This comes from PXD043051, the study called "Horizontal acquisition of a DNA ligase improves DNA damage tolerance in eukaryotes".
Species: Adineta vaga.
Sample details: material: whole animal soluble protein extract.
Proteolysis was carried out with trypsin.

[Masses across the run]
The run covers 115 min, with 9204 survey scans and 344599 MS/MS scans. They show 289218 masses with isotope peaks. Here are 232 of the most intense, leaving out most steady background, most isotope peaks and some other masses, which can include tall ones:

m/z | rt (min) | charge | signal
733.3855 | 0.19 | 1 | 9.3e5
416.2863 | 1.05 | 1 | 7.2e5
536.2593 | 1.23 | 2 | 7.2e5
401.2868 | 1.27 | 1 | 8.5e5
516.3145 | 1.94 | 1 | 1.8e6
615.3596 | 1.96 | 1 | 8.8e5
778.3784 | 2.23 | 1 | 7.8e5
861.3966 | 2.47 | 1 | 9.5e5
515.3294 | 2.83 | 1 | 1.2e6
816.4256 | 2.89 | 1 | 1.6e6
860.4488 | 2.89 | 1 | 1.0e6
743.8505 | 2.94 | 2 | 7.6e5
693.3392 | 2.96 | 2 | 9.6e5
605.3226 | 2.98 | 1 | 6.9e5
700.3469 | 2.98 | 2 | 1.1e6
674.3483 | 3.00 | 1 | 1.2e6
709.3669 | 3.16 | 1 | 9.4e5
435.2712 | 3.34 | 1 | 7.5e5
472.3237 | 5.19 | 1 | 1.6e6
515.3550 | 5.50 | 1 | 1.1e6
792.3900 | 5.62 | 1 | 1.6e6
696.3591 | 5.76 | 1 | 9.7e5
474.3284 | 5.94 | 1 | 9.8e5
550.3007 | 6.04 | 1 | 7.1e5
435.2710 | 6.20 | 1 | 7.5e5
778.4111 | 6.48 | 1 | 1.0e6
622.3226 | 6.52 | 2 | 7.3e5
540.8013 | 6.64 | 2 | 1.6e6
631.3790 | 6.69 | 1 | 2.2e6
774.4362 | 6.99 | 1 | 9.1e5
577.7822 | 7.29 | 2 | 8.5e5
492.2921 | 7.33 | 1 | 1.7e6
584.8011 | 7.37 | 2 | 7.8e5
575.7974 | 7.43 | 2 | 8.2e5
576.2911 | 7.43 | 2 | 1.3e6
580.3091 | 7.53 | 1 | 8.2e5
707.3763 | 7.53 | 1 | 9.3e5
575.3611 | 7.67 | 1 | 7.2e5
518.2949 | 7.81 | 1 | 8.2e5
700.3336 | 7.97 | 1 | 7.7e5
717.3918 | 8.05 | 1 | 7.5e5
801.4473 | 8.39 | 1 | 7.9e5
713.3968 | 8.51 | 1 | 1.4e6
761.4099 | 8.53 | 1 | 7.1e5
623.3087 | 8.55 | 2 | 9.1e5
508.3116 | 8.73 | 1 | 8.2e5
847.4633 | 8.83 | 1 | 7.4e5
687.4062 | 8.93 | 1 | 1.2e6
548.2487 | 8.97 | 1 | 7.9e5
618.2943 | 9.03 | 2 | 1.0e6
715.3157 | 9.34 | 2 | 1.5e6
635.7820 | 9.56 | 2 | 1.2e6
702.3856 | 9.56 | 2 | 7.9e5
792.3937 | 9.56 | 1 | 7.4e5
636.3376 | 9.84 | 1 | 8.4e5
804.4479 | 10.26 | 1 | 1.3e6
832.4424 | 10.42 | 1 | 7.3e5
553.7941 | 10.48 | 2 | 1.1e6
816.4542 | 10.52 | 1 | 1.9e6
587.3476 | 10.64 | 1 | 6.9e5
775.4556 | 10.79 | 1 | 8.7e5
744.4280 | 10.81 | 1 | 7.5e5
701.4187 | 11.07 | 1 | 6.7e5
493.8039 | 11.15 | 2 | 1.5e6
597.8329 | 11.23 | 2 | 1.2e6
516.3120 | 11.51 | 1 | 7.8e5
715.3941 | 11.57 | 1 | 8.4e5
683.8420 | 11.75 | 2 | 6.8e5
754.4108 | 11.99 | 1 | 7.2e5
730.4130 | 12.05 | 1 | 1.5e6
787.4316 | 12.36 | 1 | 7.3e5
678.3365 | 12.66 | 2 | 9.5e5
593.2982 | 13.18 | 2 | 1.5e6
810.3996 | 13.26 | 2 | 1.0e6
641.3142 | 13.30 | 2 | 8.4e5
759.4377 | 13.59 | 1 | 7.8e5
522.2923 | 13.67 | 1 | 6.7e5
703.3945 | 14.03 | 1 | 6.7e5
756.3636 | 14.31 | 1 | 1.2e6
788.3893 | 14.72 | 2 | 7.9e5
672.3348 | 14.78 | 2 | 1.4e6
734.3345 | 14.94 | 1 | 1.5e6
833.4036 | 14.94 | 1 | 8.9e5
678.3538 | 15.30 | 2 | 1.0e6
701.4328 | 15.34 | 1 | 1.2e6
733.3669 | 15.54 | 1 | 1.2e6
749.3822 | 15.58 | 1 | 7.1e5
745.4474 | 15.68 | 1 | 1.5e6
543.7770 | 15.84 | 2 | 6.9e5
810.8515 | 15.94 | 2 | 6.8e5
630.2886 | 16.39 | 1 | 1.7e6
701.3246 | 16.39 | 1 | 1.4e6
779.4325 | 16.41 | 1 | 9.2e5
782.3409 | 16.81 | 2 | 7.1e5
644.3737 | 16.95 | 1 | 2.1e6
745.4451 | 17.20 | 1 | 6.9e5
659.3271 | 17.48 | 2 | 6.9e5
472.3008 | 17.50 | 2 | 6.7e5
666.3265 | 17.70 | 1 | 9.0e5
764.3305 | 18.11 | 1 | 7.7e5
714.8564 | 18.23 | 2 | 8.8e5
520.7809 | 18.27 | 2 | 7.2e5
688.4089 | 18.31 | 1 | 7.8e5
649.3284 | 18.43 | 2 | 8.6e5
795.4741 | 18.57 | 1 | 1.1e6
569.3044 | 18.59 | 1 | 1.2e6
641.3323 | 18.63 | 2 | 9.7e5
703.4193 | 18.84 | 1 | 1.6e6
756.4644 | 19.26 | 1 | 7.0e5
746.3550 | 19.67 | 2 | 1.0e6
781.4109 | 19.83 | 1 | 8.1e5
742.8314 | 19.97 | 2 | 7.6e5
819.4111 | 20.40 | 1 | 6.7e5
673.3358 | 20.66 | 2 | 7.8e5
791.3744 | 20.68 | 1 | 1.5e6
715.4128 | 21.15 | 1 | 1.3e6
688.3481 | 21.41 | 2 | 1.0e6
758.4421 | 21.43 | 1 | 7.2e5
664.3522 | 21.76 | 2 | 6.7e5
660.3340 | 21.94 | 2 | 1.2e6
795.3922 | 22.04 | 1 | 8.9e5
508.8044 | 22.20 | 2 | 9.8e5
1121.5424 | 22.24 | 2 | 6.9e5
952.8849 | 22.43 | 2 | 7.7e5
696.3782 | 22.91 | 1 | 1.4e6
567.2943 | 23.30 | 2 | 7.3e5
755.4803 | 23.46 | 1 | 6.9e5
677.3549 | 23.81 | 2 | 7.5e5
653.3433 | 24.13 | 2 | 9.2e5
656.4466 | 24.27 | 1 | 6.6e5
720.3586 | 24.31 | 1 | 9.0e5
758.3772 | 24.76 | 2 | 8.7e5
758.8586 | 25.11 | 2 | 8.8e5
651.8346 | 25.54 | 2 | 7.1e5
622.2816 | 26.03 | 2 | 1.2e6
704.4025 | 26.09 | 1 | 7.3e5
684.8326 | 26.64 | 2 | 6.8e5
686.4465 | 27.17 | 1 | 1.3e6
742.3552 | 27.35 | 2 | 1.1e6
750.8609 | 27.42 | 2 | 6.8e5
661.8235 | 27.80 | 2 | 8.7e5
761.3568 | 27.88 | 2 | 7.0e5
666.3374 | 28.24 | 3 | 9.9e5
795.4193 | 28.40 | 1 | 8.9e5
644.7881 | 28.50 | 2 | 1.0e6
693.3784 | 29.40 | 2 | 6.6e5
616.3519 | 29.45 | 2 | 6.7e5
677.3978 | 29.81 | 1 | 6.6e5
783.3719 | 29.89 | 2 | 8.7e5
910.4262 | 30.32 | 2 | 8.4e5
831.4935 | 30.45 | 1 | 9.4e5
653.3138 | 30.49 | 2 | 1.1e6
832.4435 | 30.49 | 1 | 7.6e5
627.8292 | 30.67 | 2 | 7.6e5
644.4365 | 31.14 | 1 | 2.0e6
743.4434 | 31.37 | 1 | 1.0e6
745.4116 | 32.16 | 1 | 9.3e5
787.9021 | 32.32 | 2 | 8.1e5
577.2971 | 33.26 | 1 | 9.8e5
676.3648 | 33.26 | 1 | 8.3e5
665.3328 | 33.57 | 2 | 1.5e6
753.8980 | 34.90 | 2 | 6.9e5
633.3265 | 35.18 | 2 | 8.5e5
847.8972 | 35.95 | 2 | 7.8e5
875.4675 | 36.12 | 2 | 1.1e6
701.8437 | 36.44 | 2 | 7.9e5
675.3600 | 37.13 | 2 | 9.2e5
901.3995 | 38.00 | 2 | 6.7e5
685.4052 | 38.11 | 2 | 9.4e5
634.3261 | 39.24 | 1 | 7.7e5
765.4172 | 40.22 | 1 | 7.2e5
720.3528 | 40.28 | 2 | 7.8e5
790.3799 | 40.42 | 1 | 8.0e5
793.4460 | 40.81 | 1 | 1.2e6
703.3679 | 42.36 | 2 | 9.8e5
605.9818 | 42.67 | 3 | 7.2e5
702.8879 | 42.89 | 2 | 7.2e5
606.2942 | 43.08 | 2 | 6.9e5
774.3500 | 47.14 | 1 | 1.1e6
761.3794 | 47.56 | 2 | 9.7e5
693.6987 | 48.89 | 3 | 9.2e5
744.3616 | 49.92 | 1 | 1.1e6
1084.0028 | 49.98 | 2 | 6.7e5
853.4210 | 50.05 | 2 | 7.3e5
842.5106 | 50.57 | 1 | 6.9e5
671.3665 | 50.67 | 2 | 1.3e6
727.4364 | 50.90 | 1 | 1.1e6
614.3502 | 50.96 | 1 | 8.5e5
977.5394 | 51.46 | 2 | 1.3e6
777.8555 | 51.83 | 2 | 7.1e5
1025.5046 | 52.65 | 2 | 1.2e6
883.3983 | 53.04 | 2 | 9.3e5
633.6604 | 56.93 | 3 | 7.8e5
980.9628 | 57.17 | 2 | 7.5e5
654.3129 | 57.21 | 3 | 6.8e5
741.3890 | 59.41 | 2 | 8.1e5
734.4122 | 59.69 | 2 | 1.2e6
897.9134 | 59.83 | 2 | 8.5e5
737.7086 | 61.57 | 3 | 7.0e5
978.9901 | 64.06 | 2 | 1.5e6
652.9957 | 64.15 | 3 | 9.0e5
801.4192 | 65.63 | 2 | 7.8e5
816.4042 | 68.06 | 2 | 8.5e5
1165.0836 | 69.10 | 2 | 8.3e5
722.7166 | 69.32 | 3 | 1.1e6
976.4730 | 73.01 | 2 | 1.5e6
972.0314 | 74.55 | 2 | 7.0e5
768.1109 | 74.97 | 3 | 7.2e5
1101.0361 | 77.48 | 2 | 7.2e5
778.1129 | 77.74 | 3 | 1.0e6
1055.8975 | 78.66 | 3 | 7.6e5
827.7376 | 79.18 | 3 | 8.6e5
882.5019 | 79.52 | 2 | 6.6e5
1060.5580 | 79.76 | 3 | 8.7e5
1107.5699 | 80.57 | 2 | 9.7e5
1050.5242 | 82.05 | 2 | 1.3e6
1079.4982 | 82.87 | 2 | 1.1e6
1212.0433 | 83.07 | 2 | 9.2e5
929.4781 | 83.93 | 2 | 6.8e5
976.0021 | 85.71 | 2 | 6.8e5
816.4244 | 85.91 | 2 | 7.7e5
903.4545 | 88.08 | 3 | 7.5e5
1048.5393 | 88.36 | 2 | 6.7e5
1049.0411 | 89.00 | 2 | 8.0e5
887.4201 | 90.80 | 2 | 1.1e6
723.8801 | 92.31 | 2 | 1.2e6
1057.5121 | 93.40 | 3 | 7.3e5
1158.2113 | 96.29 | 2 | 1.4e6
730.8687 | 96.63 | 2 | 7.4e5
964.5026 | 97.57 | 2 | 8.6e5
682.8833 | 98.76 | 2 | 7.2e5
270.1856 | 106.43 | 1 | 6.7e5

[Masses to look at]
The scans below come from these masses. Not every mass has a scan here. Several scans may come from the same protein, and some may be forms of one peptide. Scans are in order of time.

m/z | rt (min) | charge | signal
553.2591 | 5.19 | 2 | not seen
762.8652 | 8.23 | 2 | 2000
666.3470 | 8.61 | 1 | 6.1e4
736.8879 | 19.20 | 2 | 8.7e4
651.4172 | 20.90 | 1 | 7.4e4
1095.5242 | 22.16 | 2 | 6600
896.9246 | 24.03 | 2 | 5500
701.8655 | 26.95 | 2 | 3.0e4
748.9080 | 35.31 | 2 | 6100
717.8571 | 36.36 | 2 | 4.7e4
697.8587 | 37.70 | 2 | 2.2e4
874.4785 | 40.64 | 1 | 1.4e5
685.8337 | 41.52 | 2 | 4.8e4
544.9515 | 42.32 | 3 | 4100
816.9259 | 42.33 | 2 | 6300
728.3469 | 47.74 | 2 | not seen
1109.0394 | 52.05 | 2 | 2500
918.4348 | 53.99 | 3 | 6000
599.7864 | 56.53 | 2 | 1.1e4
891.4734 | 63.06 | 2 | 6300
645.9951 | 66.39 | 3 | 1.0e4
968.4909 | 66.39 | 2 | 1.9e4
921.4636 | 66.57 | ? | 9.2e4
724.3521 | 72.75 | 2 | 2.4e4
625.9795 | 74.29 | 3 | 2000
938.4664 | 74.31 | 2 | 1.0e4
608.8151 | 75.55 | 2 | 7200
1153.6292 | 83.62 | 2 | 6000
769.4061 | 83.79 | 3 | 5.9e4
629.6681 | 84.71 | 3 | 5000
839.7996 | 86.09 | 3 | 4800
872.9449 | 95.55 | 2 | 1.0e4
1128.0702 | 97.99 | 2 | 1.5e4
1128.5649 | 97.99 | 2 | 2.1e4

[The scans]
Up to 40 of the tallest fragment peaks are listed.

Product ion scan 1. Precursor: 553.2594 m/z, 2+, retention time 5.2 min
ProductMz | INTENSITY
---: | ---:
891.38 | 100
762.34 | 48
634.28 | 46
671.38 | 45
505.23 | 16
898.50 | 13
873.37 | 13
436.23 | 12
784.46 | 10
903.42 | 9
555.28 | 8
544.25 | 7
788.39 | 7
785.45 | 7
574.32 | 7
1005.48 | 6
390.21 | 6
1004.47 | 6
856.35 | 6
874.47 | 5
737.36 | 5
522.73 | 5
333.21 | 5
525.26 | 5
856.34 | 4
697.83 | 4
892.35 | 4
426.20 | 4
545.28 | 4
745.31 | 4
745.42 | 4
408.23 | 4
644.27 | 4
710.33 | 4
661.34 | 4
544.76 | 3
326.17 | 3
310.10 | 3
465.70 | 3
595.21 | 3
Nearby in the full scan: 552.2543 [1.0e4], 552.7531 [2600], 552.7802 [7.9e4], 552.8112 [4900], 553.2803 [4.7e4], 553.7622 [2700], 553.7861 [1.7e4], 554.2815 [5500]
Ions assigned:
891.38	y7
762.34	y6
634.28	y5
505.23	y4
873.37	y7-H2O
544.25	parent-H2O^2
1005.48	y8 13C
390.21	y3
1004.47	y8
745.31	y6-NH3
326.17	b3-H2O
Call: TLEQEDQSR
Confidence: confident
From: AMP deaminase 2 (EDS130_LOCUS6250, A0A813UX19, Adineta ricciae)

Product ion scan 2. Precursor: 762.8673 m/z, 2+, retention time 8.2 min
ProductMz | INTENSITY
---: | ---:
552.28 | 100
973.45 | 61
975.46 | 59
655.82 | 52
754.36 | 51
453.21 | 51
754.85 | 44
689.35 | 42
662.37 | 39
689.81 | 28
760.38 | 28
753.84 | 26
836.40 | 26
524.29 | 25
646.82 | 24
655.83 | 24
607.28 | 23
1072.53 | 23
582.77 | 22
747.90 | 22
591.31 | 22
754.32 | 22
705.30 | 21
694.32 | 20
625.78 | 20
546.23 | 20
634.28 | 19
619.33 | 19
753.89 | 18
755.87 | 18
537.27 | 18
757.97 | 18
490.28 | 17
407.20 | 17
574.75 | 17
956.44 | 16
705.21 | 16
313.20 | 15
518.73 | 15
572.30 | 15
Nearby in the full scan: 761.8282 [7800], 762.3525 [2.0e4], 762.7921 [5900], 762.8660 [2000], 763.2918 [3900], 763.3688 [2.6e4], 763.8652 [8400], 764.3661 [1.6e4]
Ions assigned:
552.28	b5
973.45	y9
655.82	y12^2
754.36	parent-NH3^2
453.21	internal-DAH[+15.9949]I
689.35	b6
689.81	b13^2
760.38	b7
836.40	y8
524.29	a5
646.82	y12-H2O^2
607.28	y5
694.32	y6
625.78	b12^2
407.20	b8-H2O^2
956.44	y9-NH3
Call: VDAH[+15.9949]IHAASSMNQK
Confidence: leaning
From: a variant or close relative of AMP deaminase 2 (EDS130_LOCUS6250, A0A813UX19, Adineta ricciae), if the peptide is right

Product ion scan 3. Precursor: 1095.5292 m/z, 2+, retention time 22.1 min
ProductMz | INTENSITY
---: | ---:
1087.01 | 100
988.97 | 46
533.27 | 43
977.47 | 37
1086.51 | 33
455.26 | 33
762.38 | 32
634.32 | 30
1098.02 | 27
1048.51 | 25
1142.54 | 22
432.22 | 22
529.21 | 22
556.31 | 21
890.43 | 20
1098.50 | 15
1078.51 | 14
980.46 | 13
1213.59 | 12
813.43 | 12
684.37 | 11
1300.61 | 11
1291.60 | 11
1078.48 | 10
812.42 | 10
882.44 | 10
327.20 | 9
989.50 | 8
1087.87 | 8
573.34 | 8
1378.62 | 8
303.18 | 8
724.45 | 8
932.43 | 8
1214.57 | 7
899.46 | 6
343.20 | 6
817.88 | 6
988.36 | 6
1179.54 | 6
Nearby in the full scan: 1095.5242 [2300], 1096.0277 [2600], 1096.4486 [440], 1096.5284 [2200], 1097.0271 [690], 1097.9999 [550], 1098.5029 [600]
Ions assigned:
1087.01	parent-NH3^2
988.97	y17^2
533.27	y4
977.47	y8
1086.51	parent-H2O^2
455.26	b4
762.38	y6
634.32	y5
1048.51	y9
1142.54	b10
432.22	y3
556.31	b5
890.43	y7
980.46	y17-NH3^2
1213.59	b11
684.37	b6
1300.61	b12
1291.60	y11
812.42	b7
882.44	b8-NH3
327.20	b3
1378.62	y12
303.18	y2
932.43	y16^2
899.46	b8
343.20	internal-LQT
817.88	y14^2
Call: NVLQTQQSNEASQQTTEQR
Confidence: confident
From: AMP deaminase 2 (EDS130_LOCUS6250, A0A813UX19, Adineta ricciae)

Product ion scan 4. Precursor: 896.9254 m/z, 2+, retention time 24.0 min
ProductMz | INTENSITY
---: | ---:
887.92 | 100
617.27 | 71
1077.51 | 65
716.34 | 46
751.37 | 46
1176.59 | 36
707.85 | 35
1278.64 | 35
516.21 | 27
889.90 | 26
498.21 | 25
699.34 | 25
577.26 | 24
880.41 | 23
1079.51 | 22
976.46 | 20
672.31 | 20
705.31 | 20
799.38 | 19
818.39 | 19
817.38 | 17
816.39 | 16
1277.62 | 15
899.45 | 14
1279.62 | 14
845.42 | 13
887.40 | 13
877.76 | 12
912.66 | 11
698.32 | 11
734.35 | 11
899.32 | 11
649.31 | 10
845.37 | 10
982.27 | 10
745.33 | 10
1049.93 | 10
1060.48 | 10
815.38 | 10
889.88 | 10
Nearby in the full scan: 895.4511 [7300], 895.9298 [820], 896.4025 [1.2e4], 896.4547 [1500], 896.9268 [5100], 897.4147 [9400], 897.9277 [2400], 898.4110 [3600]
Ions assigned:
887.92	parent-H2O^2
617.27	b5
1077.51	y10
716.34	b6
751.37	y14^2
1176.59	y11
707.85	y13^2
516.21	b4
498.21	b4-H2O
699.34	y13-NH3^2
577.26	y5
976.46	y9
705.31	y6
799.38	b7-H2O
818.39	y7
817.38	b7
1277.62	y12
887.40	b8-NH3
698.32	b6-H2O
1060.48	y10-NH3
815.38	y15^2
Call: YQSHTVTSALQC[+57.0215]AGNR
Confidence: confident
From: sulfite oxidase (EDS130_LOCUS38766, A0A815NLE5, Adineta ricciae)

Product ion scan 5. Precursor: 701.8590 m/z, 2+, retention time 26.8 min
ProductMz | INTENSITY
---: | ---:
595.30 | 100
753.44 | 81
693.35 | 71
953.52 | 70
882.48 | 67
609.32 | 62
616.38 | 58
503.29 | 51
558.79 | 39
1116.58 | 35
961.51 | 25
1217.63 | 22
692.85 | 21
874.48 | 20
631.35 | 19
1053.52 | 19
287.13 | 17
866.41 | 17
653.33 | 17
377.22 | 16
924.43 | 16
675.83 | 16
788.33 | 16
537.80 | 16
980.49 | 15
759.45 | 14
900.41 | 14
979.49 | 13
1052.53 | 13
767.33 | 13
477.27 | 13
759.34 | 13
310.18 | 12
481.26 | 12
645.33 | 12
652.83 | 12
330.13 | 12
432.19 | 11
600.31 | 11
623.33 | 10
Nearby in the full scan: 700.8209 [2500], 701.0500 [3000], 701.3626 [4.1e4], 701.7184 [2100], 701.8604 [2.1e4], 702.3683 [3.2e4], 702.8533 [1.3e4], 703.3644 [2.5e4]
Ions assigned:
753.44	y6
953.52	y8
882.48	y7
609.32	y10^2
616.38	y5
503.29	y4
558.79	y9^2
1116.58	y9
1217.63	y10
692.85	parent-H2O^2
287.13	b3
377.22	y6^2
900.41	b8
477.27	y8^2
432.19	b4-H2O
600.31	y10-H2O^2
Call: GQTYAEHLQLSR
Confidence: confident
From: Archaemetzincin-2 (EDS130_LOCUS14095, A0A814RBR9, Adineta ricciae)

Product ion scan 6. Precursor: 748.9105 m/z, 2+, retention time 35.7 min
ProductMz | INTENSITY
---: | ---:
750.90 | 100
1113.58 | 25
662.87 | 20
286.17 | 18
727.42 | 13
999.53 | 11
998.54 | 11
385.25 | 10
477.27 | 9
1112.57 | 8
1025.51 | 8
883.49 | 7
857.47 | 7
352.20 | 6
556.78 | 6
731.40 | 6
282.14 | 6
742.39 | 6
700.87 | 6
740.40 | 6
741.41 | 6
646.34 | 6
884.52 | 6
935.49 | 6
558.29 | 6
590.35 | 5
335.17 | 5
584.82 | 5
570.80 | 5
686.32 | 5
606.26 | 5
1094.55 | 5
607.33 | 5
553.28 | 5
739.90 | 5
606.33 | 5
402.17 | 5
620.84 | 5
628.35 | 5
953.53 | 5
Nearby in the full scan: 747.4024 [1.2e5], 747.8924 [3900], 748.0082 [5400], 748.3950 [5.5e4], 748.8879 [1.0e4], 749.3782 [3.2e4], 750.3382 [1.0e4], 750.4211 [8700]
Ions assigned: none
Call: not identified

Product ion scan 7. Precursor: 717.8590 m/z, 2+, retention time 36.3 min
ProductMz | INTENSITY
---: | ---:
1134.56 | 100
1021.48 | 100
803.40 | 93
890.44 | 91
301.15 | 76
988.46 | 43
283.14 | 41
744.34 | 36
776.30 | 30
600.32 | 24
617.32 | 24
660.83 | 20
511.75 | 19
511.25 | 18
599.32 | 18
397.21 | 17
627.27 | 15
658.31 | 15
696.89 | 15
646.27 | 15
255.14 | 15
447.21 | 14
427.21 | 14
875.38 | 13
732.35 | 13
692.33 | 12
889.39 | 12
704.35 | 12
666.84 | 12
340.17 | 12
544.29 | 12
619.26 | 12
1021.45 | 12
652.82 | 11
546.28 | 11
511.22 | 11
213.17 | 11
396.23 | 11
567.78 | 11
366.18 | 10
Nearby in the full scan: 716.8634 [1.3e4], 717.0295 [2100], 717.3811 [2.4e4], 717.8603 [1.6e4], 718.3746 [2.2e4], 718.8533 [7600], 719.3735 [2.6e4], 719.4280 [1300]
Ions assigned:
1134.56	y10
1021.48	y9
803.40	y7
890.44	y8
301.15	b3
283.14	b3-H2O
617.32	y11^2
660.83	y12^2
511.25	y9^2
599.32	y5
397.21	b4-NH3
396.23	b4-H2O
567.78	y10^2
366.18	internal-HEV
Call: NSVLMSGFSHEVK
Confidence: confident
From: AMP deaminase 2 (EDS130_LOCUS6250, A0A813UX19, Adineta ricciae)

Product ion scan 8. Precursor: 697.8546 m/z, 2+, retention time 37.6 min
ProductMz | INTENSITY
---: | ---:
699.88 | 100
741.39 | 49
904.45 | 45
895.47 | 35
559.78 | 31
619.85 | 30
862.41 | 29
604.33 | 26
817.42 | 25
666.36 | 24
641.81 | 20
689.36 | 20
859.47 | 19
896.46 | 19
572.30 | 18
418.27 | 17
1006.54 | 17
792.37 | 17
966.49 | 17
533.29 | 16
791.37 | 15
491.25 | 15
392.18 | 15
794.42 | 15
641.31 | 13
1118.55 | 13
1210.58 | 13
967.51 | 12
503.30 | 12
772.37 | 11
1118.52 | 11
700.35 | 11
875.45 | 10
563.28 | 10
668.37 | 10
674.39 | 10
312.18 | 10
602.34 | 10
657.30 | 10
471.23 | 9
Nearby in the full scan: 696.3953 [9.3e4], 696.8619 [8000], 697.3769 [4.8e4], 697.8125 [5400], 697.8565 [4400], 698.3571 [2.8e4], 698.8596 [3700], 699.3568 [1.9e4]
Ions assigned:
741.39	y7
904.45	y8
559.78	y10^2
862.41	b7
604.33	y6
641.81	y11^2 13C
418.27	y4
533.29	y5
791.37	b6
491.25	b4
392.18	b3
641.31	y11^2
1118.55	y10
471.23	internal-VYHA
Call: LYDVYHAN[+0.9840]GITK
Confidence: confident
From: AMP deaminase 2 (EDS130_LOCUS6250, A0A813UX19, Adineta ricciae)

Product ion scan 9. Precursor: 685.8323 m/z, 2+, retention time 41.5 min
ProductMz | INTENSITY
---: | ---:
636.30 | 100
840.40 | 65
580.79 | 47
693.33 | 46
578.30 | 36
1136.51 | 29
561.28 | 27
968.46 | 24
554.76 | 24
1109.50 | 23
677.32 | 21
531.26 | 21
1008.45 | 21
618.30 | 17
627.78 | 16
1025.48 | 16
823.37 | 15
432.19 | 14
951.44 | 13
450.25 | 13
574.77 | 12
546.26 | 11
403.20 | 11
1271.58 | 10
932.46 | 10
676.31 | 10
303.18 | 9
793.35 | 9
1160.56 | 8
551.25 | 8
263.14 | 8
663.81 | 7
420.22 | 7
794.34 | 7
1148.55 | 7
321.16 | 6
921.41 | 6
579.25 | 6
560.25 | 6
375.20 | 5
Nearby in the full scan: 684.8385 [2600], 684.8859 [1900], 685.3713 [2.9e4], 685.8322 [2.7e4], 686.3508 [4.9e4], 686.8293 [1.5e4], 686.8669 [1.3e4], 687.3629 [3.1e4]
Ions assigned: none
Call: unknown

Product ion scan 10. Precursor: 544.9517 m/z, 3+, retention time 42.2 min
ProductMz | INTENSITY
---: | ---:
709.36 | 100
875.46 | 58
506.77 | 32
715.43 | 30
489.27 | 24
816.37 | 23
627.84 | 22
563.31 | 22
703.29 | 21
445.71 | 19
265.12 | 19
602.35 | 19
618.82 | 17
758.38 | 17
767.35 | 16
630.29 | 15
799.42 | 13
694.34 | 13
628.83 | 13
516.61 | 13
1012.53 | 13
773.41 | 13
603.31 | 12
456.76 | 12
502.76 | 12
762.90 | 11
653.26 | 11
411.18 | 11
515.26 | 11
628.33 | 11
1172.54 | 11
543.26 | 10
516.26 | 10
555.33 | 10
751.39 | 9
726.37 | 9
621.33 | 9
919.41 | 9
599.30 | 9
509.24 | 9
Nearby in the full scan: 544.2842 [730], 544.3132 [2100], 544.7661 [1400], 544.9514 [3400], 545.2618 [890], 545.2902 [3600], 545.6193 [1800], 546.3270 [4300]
Ions assigned:
709.36	y11^2
875.46	y7
506.77	y8^2
715.43	y6
489.27	y4
627.84	y10^2
563.31	y9^2
602.35	y5
618.82	y10-H2O^2
758.38	b6
694.34	b11^2
1012.53	y8
773.41	y12^2
603.31	b5-H2O
411.18	internal-LHC[+57.0215]
543.26	internal-YELH
516.26	b8^2
621.33	b5
Call: SKYELHC[+57.0215]LLNEVK
Confidence: confident
From: a variant or close relative of AMP deaminase 2 (EDS130_LOCUS6250, A0A813UX19, Adineta ricciae)

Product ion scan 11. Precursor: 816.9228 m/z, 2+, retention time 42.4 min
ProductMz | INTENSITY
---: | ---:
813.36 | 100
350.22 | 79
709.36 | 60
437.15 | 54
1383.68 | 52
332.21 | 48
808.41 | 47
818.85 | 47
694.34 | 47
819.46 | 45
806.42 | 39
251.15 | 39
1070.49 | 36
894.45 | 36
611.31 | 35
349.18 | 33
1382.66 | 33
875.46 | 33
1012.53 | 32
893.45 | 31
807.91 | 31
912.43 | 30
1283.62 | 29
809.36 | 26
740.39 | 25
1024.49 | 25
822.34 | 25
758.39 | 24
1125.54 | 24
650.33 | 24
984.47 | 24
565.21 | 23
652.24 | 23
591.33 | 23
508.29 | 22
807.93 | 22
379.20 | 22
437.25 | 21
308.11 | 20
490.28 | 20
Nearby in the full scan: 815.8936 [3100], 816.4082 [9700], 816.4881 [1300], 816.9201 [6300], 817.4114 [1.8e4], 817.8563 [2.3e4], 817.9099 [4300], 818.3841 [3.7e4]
The same neutral mass as scan 10, in a different charge state and at about the same time. The peaks in common include that scan's b6, b11^2, y7, y8 and y11^2.
Ions assigned:
709.36	y11^2
808.41	parent-NH3^2
694.34	b11^2
875.46	y7
1012.53	y8
758.39	b6
807.93	parent-H2O^2
379.20	b3
Call: SKYELHC[+57.0215]LLNEVK
Confidence: fairly confident
From: a variant or close relative of AMP deaminase 2 (EDS130_LOCUS6250, A0A813UX19, Adineta ricciae)

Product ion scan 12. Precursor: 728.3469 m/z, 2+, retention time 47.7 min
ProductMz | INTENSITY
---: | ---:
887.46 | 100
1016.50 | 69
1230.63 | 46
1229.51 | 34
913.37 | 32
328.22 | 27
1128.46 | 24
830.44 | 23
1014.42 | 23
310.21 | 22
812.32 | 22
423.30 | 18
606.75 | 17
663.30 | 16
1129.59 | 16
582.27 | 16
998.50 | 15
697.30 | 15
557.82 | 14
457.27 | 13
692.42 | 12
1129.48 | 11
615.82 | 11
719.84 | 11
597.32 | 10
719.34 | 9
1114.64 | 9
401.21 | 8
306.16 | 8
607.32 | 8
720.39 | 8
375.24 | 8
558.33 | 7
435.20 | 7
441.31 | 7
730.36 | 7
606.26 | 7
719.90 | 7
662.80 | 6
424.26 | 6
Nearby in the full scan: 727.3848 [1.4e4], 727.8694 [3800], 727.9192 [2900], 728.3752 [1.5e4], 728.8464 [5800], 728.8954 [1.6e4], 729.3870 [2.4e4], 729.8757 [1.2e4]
Ions assigned:
1229.51	y10
913.37	y7
328.22	b3
1128.46	y9
1014.42	y8
310.21	b3-H2O
812.32	y6
606.75	y10-NH3^2
582.27	y4
697.30	y5
719.84	parent-H2O^2 13C
719.34	parent-H2O^2
306.16	y2
435.20	y3
606.26	y10-H2O^2
662.80	y11-H2O^2
424.26	b4-H2O
Call: LLTNTTDDFEMR
Confidence: confident
From: AMP deaminase 2 (EDS130_LOCUS6250, A0A813UX19, Adineta ricciae)
Probable co-eluting peptide: IITIEGTPEQISR, 2+, precursor 728.91. Ions: b4 441.31, y7 830.44, y8 887.46, y9 1016.50, y10 1129.59, y11 1230.63

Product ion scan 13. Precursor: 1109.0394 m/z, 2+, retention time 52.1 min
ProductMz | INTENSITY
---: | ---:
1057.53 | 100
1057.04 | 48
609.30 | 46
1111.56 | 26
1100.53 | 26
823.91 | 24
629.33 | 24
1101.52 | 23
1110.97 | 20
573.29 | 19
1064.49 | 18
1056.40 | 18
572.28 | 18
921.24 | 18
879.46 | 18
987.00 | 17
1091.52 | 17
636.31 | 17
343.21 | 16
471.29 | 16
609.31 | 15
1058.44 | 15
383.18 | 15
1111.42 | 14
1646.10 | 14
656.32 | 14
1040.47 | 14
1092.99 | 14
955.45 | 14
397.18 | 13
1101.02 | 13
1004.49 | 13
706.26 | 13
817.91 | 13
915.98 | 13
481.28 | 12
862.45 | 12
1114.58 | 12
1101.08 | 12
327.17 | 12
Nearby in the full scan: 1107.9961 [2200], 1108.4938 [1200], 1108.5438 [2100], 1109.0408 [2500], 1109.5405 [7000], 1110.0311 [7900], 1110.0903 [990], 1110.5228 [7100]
Ions assigned: none
Call: none found

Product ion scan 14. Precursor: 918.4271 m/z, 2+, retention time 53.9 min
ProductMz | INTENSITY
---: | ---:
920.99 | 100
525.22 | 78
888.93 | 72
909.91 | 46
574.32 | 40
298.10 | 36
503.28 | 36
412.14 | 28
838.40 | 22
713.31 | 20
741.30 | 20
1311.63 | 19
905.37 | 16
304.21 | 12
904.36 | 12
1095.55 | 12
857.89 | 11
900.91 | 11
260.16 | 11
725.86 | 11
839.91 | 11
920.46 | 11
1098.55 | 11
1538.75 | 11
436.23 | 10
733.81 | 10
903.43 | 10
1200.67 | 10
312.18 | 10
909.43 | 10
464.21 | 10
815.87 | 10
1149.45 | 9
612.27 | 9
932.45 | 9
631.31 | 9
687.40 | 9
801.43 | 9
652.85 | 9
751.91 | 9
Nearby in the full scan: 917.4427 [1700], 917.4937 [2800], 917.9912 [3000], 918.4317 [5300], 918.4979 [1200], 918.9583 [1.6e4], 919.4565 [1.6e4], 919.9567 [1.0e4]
Ions assigned:
525.22	b4
909.91	parent-NH3^2
574.32	y5
298.10	b2
503.28	y4
412.14	b3
838.40	y14^2
1311.63	y11
1538.75	y13
909.43	parent-H2O^2
1149.45	b9
612.27	b5
687.40	y6
Call: C[+57.0215]HNLSDYM[+57.0215]AIAEQVK
Confidence: tentative
Other possibilities: C[+57.0215]HNLSD[+57.0215]YMAIAEQVK - doubtful
These differ only in where the modification sits.
From: Zinc transporter 1 (JYZ213_LOCUS980, A0A813MU51, Adineta steineri), if the peptide is right

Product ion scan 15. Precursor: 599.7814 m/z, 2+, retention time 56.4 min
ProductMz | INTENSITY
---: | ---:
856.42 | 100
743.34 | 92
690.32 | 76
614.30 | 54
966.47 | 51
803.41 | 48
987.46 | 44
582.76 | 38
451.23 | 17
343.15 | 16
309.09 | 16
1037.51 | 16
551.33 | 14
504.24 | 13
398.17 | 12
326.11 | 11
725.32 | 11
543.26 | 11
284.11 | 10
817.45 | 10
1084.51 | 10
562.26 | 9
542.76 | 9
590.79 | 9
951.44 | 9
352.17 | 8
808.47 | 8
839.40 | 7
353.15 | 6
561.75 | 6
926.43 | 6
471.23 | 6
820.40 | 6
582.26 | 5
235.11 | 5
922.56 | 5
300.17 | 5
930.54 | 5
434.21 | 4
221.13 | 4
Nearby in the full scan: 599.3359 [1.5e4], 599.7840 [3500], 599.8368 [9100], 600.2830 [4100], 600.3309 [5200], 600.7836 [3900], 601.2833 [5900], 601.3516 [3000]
Ions assigned:
856.42	y6
743.34	y5
614.30	y4
987.46	y7
451.23	y3
343.15	b3
326.11	b3-NH3
725.32	y5-H2O
1084.51	y8
542.76	y8^2
839.40	y6-NH3
471.23	internal-PMLE
434.21	y3-NH3
Call: NPMLEYFER
Confidence: confident
From: AMP deaminase 2 (EDS130_LOCUS6250, A0A813UX19, Adineta ricciae)

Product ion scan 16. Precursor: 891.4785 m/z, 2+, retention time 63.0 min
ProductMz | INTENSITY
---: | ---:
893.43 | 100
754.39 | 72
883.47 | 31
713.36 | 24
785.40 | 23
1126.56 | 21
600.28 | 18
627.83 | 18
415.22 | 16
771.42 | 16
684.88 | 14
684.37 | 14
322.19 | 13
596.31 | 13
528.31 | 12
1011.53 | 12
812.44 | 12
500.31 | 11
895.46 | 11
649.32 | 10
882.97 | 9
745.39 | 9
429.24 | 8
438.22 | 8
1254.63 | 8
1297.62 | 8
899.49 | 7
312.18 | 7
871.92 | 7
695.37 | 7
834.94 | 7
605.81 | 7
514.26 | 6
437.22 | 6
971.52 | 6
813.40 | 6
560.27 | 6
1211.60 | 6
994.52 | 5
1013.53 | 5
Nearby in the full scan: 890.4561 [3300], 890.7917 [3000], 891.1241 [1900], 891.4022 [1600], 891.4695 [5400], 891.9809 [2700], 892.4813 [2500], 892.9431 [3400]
Ions assigned:
754.39	b7-NH3
883.47	y7
713.36	y5
785.40	y13^2
1126.56	y9
600.28	y4
627.83	y10^2
415.22	b4
771.42	b7
684.88	y11^2 13C
684.37	y11^2
322.19	y2
528.31	b5
1011.53	y8
812.44	y6
500.31	a5
882.97	parent-NH3^2
1254.63	y10
899.49	b8
834.94	y14^2
437.22	y3
Call: LVSDLKDQAVLYDFR
Confidence: confident
From: AMP deaminase 2 (EDS130_LOCUS6250, A0A813UX19, Adineta ricciae)

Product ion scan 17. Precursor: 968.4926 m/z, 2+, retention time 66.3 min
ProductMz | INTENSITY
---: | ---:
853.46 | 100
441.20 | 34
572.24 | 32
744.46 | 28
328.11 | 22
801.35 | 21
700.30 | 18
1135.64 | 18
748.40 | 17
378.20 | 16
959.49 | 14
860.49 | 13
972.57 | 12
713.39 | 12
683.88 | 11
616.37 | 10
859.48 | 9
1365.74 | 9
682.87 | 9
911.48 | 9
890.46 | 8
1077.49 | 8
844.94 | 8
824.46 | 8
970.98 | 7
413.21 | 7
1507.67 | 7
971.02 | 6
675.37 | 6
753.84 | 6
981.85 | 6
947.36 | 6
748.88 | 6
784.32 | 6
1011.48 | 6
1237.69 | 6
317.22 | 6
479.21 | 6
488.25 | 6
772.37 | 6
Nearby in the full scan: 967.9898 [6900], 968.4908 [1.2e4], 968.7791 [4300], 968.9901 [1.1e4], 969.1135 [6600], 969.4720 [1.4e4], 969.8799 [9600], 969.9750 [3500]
Ions assigned:
853.46	y15^2
441.20	b4
572.24	b5
744.46	y7
328.11	b3
801.35	b7
700.30	b6
1135.64	y10
748.40	y13^2
378.20	internal-TYI
959.49	parent-H2O^2
972.57	y9
616.37	y6
859.48	y8
682.87	y12^2
1077.49	b9
844.94	y15-NH3^2
753.84	b13^2
784.32	b7-NH3
317.22	y3
Call: DDPIMQTYIDKGELAVK
Confidence: confident
From: PARP4 MVP-ID C-terminal domain-containing protein (EDS130_LOCUS11801, A0A814CGN5, Adineta ricciae)

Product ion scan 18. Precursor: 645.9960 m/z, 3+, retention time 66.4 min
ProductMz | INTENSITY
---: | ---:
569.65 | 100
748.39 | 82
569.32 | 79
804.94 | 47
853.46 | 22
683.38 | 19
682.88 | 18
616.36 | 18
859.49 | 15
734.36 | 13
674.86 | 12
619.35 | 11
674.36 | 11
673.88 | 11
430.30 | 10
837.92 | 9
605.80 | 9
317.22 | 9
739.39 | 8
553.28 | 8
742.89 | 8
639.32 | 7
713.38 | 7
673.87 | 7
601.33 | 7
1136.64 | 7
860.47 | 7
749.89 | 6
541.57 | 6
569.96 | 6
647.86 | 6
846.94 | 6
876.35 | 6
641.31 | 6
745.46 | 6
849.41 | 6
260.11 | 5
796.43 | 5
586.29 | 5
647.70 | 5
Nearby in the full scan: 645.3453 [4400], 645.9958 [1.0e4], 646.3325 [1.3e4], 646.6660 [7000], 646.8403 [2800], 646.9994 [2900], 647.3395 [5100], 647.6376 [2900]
Same neutral mass as scan 17, in a different charge state and at about the same time. The peaks in common include scan 17's y3, y6, y8, y12^2, y13^2 and y15^2.
Ions assigned:
748.39	y13^2
804.94	y14^2
853.46	y15^2
683.38	y12^2 13C
682.88	y12^2
616.36	y6
859.49	y8
674.36	y12-NH3^2
430.30	y4
317.22	y3
739.39	y13-H2O^2
673.87	y12-H2O^2
796.43	y14-NH3^2
Call: DDPIMQTYIDKGELAVK
Confidence: confident
From: PARP4 MVP-ID C-terminal domain-containing protein (EDS130_LOCUS11801, A0A814CGN5, Adineta ricciae)

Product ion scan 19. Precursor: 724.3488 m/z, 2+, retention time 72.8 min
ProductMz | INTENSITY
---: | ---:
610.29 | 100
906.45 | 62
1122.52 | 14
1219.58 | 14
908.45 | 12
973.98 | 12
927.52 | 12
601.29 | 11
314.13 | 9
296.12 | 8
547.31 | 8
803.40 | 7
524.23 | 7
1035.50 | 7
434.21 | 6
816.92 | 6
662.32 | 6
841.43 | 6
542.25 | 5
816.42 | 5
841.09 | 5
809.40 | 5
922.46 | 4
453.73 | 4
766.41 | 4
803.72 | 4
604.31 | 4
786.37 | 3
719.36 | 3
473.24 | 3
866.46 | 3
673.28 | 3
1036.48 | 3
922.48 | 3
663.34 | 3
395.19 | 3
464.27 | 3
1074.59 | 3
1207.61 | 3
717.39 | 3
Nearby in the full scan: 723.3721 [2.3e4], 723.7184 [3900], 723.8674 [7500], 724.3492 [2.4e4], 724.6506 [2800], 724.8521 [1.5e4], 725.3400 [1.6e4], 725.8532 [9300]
Ions assigned:
610.29	y10^2
906.45	y7
1122.52	y9
1219.58	y10
601.29	y10-H2O^2
314.13	internal-PSE
296.12	internal-PSE-H2O
547.31	y4
524.23	b5-H2O
1035.50	y8
434.21	y3
662.32	y5
809.40	y6
453.73	y7^2
786.37	b7
473.24	internal-PFDI
673.28	internal-PSEPFD
395.19	b4-H2O
Call: DLPSEPFDIVC[+57.0215]R
Confidence: confident
From: sulfite oxidase (EDS130_LOCUS38766, A0A815NLE5, Adineta ricciae)

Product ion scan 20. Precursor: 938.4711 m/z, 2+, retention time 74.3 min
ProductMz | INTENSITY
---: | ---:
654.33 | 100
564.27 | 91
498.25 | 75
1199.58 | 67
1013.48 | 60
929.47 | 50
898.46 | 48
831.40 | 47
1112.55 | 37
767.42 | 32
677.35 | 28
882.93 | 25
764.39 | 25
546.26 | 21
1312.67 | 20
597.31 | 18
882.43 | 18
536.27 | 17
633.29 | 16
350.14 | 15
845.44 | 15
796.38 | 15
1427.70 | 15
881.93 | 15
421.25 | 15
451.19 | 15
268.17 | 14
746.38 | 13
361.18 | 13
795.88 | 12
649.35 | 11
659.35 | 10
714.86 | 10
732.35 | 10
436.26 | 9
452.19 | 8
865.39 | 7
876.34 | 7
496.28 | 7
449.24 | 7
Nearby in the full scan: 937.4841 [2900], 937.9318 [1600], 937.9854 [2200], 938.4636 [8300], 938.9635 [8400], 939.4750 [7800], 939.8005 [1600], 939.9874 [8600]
Ions assigned:
654.33	y6
564.27	b5
498.25	y4
1199.58	y11
1013.48	y9
929.47	parent-H2O^2
898.46	y8
831.40	y15^2
1112.55	y10
767.42	y7
677.35	b6
882.93	y16^2 13C2
764.39	b7
546.26	b5-H2O
1312.67	y12
597.31	y5
882.43	y16^2 13C
536.27	a5
350.14	internal-AYD
845.44	b8-H2O
796.38	y14^2 13C
1427.70	y13
881.93	y16^2
421.25	a4
268.17	b3-H2O
746.38	b7-H2O
361.18	y3
795.88	y14^2
649.35	a6
659.35	b6-H2O
449.24	b4
Call: ITAYDLSVDMLGVHADR
Confidence: confident
From: AMP deaminase 2 (EDS130_LOCUS6250, A0A813UX19, Adineta ricciae)

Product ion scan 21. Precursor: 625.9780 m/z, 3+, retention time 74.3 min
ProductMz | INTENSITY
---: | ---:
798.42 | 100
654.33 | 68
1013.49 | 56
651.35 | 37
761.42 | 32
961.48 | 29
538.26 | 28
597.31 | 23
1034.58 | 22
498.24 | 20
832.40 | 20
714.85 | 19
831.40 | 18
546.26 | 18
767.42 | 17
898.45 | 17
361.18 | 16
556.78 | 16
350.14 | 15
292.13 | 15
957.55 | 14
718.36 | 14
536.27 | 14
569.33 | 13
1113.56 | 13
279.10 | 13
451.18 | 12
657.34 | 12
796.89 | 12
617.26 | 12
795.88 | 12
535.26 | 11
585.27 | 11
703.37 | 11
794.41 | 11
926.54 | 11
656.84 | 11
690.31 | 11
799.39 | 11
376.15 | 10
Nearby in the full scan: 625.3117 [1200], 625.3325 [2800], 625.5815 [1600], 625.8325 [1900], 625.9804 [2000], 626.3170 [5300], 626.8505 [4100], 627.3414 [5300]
The same neutral mass as scan 20, in a different charge state and at about the same time. Shared peaks include scan 20's y4, y5, y6, y7, y8, y9, y14^2 and y15^2.
Ions assigned:
654.33	y6
1013.49	y9
597.31	y5
498.24	y4
831.40	y15^2
546.26	b5-H2O
767.42	y7
898.45	y8
361.18	y3
556.78	y10^2
350.14	internal-AYD
657.34	y12^2 13C
795.88	y14^2
656.84	y12^2
Call: ITAYDLSVDMLGVHADR
Confidence: confident
From: AMP deaminase 2 (EDS130_LOCUS6250, A0A813UX19, Adineta ricciae)

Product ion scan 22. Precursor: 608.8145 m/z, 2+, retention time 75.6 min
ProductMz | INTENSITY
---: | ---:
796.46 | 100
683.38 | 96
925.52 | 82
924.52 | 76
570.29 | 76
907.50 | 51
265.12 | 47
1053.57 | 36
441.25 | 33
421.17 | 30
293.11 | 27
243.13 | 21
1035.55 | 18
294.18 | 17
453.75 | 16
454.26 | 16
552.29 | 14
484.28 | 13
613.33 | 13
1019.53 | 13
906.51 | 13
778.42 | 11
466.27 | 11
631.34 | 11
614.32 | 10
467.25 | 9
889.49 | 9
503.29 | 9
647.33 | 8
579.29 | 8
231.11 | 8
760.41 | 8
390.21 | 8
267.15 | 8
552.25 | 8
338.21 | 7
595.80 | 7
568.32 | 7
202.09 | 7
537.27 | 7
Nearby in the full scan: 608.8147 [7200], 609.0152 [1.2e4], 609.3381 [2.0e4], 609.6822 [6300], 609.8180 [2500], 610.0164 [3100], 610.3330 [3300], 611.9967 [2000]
Ions assigned:
796.46	y6
683.38	y5
925.52	y7 13C
924.52	y7
570.29	y4
907.50	y7-NH3
265.12	a2
1053.57	y8
441.25	y3
421.17	b3
293.11	b2
243.13	internal-LE
1035.55	y8-H2O
294.18	y2
453.75	y7-H2O^2
552.29	y4-H2O
484.28	internal-EQLL
906.51	y7-H2O
503.29	internal-LLEF
647.33	b5
537.27	internal-LEFF
Call: YEQLLEFFK
Confidence: confident
From: Archaemetzincin-2 (EDS130_LOCUS14095, A0A814RBR9, Adineta ricciae)

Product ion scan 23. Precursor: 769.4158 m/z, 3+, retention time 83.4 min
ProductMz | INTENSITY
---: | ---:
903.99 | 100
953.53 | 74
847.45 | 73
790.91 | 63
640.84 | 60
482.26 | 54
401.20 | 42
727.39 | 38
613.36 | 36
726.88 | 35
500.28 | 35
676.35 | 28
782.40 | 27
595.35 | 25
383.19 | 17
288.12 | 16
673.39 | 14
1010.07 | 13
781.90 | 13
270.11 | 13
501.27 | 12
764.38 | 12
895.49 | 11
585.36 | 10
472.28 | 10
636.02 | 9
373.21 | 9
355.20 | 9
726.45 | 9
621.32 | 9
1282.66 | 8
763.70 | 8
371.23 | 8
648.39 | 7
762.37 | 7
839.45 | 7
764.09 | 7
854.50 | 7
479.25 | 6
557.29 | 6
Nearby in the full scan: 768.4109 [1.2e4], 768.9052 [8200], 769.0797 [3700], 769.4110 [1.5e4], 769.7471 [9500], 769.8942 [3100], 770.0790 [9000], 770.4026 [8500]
Ions assigned:
903.99	y16^2
953.53	y17^2
847.45	y15^2
790.91	y14^2
640.84	y11^2
482.26	b5-H2O
401.20	b4
727.39	y13^2 13C
613.36	b6
726.88	y13^2
500.28	b5
676.35	y12^2
782.40	y14-NH3^2
595.35	b6-H2O
383.19	b4-H2O
288.12	b3
673.39	y6
1010.07	y18^2
781.90	y14-H2O^2
270.11	b3-H2O
895.49	y16-NH3^2
585.36	a6
472.28	a5
373.21	a4
726.45	b7
371.23	y3-NH3
854.50	b8
479.25	internal-PMHI
557.29	y5-NH3
Call: ESALVLLQTAPMHIEVADLQK
Confidence: fairly confident
From: Zinc transporter 1 (JYZ213_LOCUS980, A0A813MU51, Adineta steineri)

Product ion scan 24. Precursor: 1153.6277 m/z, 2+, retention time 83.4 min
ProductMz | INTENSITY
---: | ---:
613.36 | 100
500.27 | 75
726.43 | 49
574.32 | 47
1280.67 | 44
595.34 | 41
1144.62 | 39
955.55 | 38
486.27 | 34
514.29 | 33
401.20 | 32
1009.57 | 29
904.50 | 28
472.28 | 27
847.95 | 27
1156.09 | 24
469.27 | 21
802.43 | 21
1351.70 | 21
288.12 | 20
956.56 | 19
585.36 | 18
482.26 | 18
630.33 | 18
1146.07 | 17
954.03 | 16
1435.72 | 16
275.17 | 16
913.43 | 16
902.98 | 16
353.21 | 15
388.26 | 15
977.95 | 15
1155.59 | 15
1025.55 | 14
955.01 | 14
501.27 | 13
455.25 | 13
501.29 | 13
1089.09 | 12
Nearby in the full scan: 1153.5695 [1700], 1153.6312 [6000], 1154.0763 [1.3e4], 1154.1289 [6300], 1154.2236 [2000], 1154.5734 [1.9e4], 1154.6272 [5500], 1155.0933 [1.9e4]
Same neutral mass as scan 23, at another charge and at about the same time. Recurring here: scan 23's b3, b4, b5, b6 and b7.
Ions assigned:
613.36	b6
500.27	b5
726.43	b7
574.32	y5
1280.67	y11
595.34	b6-H2O
1144.62	parent-H2O^2
955.55	b9
401.20	b4
1009.57	b10-NH3
472.28	a5
802.43	y7
1351.70	y12
288.12	b3
585.36	a6
482.26	b5-H2O
1435.72	y13-NH3
275.17	y2
388.26	y3
1089.09	y20^2
Call: ESALVLLQTAPMHIEVADLQK
Confidence: confident
From: Zinc transporter 1 (JYZ213_LOCUS980, A0A813MU51, Adineta steineri)

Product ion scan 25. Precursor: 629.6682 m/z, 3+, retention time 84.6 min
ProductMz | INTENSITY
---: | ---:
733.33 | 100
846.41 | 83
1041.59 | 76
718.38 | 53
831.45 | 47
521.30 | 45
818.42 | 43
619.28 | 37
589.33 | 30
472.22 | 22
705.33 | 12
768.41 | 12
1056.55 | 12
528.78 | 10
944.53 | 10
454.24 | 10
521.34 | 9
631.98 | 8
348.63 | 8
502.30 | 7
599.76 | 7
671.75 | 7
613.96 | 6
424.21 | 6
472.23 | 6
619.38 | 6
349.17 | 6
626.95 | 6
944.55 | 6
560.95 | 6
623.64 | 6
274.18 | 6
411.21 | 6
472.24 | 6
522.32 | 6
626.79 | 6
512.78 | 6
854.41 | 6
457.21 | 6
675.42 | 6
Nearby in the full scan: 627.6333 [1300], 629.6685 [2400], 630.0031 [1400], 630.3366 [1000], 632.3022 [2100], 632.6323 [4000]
Ions assigned: none
Call: unassigned

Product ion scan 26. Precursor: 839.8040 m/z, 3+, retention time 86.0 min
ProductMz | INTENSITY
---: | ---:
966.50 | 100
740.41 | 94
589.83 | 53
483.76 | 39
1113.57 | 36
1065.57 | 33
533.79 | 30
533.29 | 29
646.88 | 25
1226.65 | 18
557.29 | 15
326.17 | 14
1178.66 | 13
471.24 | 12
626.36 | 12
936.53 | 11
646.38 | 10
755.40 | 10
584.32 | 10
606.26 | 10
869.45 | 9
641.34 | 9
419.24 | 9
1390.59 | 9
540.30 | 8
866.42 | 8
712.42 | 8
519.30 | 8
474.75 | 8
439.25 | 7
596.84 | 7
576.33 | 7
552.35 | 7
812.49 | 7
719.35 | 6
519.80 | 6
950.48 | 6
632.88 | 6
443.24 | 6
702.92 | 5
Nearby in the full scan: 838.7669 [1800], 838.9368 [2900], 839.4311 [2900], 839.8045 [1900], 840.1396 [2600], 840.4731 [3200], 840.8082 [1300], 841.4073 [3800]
Ions assigned:
589.83	y10^2
1113.57	b10
1065.57	y9
533.79	y9^2 13C
533.29	y9^2
1226.65	b11
557.29	b10^2
1178.66	y10
936.53	y8
646.38	y11^2
702.92	y12^2
Call: ILKGQNTDENILIEIFLTNSNK
Confidence: tentative
From: Annexin (JYZ213_LOCUS14935, A0A818L3S8, Adineta steineri), if the peptide is right

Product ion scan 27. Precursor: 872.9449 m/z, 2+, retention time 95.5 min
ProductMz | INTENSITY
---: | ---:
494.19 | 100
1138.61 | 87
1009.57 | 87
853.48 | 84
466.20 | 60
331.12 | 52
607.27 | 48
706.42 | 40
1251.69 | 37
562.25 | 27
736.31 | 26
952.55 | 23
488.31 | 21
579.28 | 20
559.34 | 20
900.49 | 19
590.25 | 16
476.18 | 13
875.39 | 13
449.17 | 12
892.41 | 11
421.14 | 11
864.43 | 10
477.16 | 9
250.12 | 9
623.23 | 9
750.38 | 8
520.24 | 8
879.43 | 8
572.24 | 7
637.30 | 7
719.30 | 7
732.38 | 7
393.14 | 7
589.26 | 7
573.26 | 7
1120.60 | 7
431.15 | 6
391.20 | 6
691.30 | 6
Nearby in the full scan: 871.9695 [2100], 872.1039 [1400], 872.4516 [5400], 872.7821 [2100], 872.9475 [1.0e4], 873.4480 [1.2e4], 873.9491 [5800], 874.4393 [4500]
Ions assigned:
494.19	b4
1138.61	y10
1009.57	y9
853.48	y7
466.20	a4
331.12	b3
607.27	b5
706.42	y6
1251.69	y11
736.31	b6
952.55	y8
488.31	y4
579.28	a5
559.34	y5
476.18	b4-H2O
892.41	b8
864.43	parent-NH3^2
477.16	b4-NH3
520.24	internal-NYIE
393.14	internal-DNY
589.26	b5-H2O
1120.60	y10-H2O
391.20	internal-NYI
Call: TDNYIEGVFFADLLK
Confidence: confident
From: AMP deaminase 2 (EDS130_LOCUS6250, A0A813UX19, Adineta ricciae)

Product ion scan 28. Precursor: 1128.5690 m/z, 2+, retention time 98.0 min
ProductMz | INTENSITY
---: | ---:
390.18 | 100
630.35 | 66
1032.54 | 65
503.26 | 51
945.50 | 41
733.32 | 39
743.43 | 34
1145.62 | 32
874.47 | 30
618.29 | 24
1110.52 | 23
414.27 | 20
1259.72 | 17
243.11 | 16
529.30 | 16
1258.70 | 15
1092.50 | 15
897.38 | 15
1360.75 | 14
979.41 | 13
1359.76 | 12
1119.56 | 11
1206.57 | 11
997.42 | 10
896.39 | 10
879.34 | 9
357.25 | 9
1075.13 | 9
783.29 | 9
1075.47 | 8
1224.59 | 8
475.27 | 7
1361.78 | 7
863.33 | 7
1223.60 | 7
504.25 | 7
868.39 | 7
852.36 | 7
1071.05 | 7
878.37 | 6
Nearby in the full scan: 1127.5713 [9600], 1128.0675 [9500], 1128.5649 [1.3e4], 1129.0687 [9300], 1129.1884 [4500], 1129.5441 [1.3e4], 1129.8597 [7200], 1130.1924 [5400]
Ions assigned:
390.18	b3
630.35	y6
1032.54	y10
503.26	b4
945.50	y9
733.32	b6
743.43	y7
1145.62	y11
874.47	y8
618.29	b5
1110.52	b9
414.27	y4
243.11	b2
529.30	y5
1258.70	y12
1092.50	b9-H2O
897.38	b7 13C
1360.75	y13 13C
979.41	b8-H2O
1359.76	y13
1119.56	parent-NH3^2
1206.57	b10-NH3
997.42	b8
896.39	b7
357.25	y3
1223.60	b10
504.25	internal-QFID
868.39	a7
1071.05	y19^2
878.37	b7-H2O
Call: NQFIDDYTLLSAMITDGPLK as its M+1 isotope
Confidence: fairly confident
From: AMP deaminase 2 (EDS130_LOCUS6250, A0A813UX19, Adineta ricciae)

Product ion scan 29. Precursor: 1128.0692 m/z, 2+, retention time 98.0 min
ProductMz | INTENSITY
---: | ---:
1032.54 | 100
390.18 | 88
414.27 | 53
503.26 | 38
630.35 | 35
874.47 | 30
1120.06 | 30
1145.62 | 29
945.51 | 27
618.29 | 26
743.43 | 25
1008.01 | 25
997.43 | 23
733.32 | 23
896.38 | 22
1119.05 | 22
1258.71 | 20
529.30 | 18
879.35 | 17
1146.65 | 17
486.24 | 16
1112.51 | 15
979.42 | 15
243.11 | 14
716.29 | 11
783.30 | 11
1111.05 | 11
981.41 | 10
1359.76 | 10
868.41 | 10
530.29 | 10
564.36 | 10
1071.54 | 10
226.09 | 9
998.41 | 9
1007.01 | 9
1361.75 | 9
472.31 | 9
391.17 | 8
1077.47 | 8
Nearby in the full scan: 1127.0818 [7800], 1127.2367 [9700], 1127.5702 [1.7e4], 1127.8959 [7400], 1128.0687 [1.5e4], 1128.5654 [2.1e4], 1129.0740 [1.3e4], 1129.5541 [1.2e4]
Ions assigned:
1032.54	y10
390.18	b3
414.27	y4
503.26	b4
630.35	y6
874.47	y8
1145.62	y11
945.51	y9
618.29	b5
743.43	y7
997.43	b8
733.32	b6
896.38	b7
1119.05	parent-H2O^2
1258.71	y12
529.30	y5
879.35	b7-NH3
486.24	b4-NH3
979.42	b8-H2O
243.11	b2
716.29	b6-NH3
1359.76	y13
226.09	b2-NH3
1007.01	y18^2
Call: NQFIDDYTLLSAMITDGPLK
Confidence: confident
From: AMP deaminase 2 (EDS130_LOCUS6250, A0A813UX19, Adineta ricciae)

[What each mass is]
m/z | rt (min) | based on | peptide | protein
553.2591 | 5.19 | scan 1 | TLEQEDQSR | AMP deaminase 2 (A0A813UX19)
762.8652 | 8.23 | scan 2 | VDAH[+15.9949]IHAASSMNQK (uncertain) | a variant or close relative of AMP deaminase 2 (A0A813UX19), if the peptide is right
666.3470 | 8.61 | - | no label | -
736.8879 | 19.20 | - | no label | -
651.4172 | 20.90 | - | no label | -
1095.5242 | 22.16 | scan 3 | NVLQTQQSNEASQQTTEQR | AMP deaminase 2 (A0A813UX19)
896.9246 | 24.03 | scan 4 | YQSHTVTSALQC[+57.0215]AGNR | sulfite oxidase (A0A815NLE5)
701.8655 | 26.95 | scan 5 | GQTYAEHLQLSR | Archaemetzincin-2 (A0A814RBR9)
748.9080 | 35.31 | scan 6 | no label | -
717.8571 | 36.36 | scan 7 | NSVLMSGFSHEVK | AMP deaminase 2 (A0A813UX19)
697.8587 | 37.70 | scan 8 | LYDVYHAN[+0.9840]GITK | AMP deaminase 2 (A0A813UX19)
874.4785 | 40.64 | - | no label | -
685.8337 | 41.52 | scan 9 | no label | -
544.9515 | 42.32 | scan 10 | SKYELHC[+57.0215]LLNEVK | a variant or close relative of AMP deaminase 2 (A0A813UX19)
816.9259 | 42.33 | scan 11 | SKYELHC[+57.0215]LLNEVK | a variant or close relative of AMP deaminase 2 (A0A813UX19)
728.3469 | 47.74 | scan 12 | LLTNTTDDFEMR | AMP deaminase 2 (A0A813UX19)
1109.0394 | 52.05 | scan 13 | no label | -
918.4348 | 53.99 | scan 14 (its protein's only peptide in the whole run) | C[+57.0215]HNLSDYM[+57.0215]AIAEQVK (uncertain) | Zinc transporter 1 (A0A813MU51), if the peptide is right (rests on one peptide)
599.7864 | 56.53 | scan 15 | NPMLEYFER | AMP deaminase 2 (A0A813UX19)
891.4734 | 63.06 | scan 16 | LVSDLKDQAVLYDFR | AMP deaminase 2 (A0A813UX19)
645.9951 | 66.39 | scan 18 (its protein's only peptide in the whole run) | DDPIMQTYIDKGELAVK | PARP4 MVP-ID C-terminal domain-containing protein (A0A814CGN5) (rests on one peptide)
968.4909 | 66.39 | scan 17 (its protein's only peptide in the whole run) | DDPIMQTYIDKGELAVK | PARP4 MVP-ID C-terminal domain-containing protein (A0A814CGN5) (rests on one peptide)
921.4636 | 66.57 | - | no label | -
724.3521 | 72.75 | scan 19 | DLPSEPFDIVC[+57.0215]R | sulfite oxidase (A0A815NLE5)
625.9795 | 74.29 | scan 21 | ITAYDLSVDMLGVHADR | AMP deaminase 2 (A0A813UX19)
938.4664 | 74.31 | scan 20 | ITAYDLSVDMLGVHADR | AMP deaminase 2 (A0A813UX19)
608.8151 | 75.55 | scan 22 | YEQLLEFFK | Archaemetzincin-2 (A0A814RBR9)
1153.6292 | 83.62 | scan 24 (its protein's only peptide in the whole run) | ESALVLLQTAPMHIEVADLQK | Zinc transporter 1 (A0A813MU51) (rests on one peptide)
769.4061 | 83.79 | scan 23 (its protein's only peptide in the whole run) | ESALVLLQTAPMHIEVADLQK | Zinc transporter 1 (A0A813MU51) (rests on one peptide)
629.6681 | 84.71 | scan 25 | no label | -
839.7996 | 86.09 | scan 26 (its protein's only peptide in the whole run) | ILKGQNTDENILIEIFLTNSNK (uncertain) | Annexin (A0A818L3S8), if the peptide is right (rests on one peptide)
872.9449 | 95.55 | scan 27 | TDNYIEGVFFADLLK | AMP deaminase 2 (A0A813UX19)
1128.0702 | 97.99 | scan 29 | NQFIDDYTLLSAMITDGPLK | AMP deaminase 2 (A0A813UX19)
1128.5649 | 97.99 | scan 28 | NQFIDDYTLLSAMITDGPLK as its M+1 isotope | AMP deaminase 2 (A0A813UX19)

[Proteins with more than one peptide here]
- Scans 1, 3, 7, 8, 10, 11, 12, 15, 16, 20, 21, 27, 28 and 29: 11 peptides of AMP deaminase 2 (EDS130_LOCUS6250, A0A813UX19, Adineta ricciae) or of its close relatives. Scan 2 may belong here too.
- Scans 4 and 19: 2 peptides of sulfite oxidase (EDS130_LOCUS38766, A0A815NLE5, Adineta ricciae). These scans cover residues 232-247 and 492-503 of its 547 residues.
- Scans 5 and 22: 2 peptides of Archaemetzincin-2 (EDS130_LOCUS14095, A0A814RBR9, Adineta ricciae). These scans cover residues 68-79 and 323-331 of its 384 residues.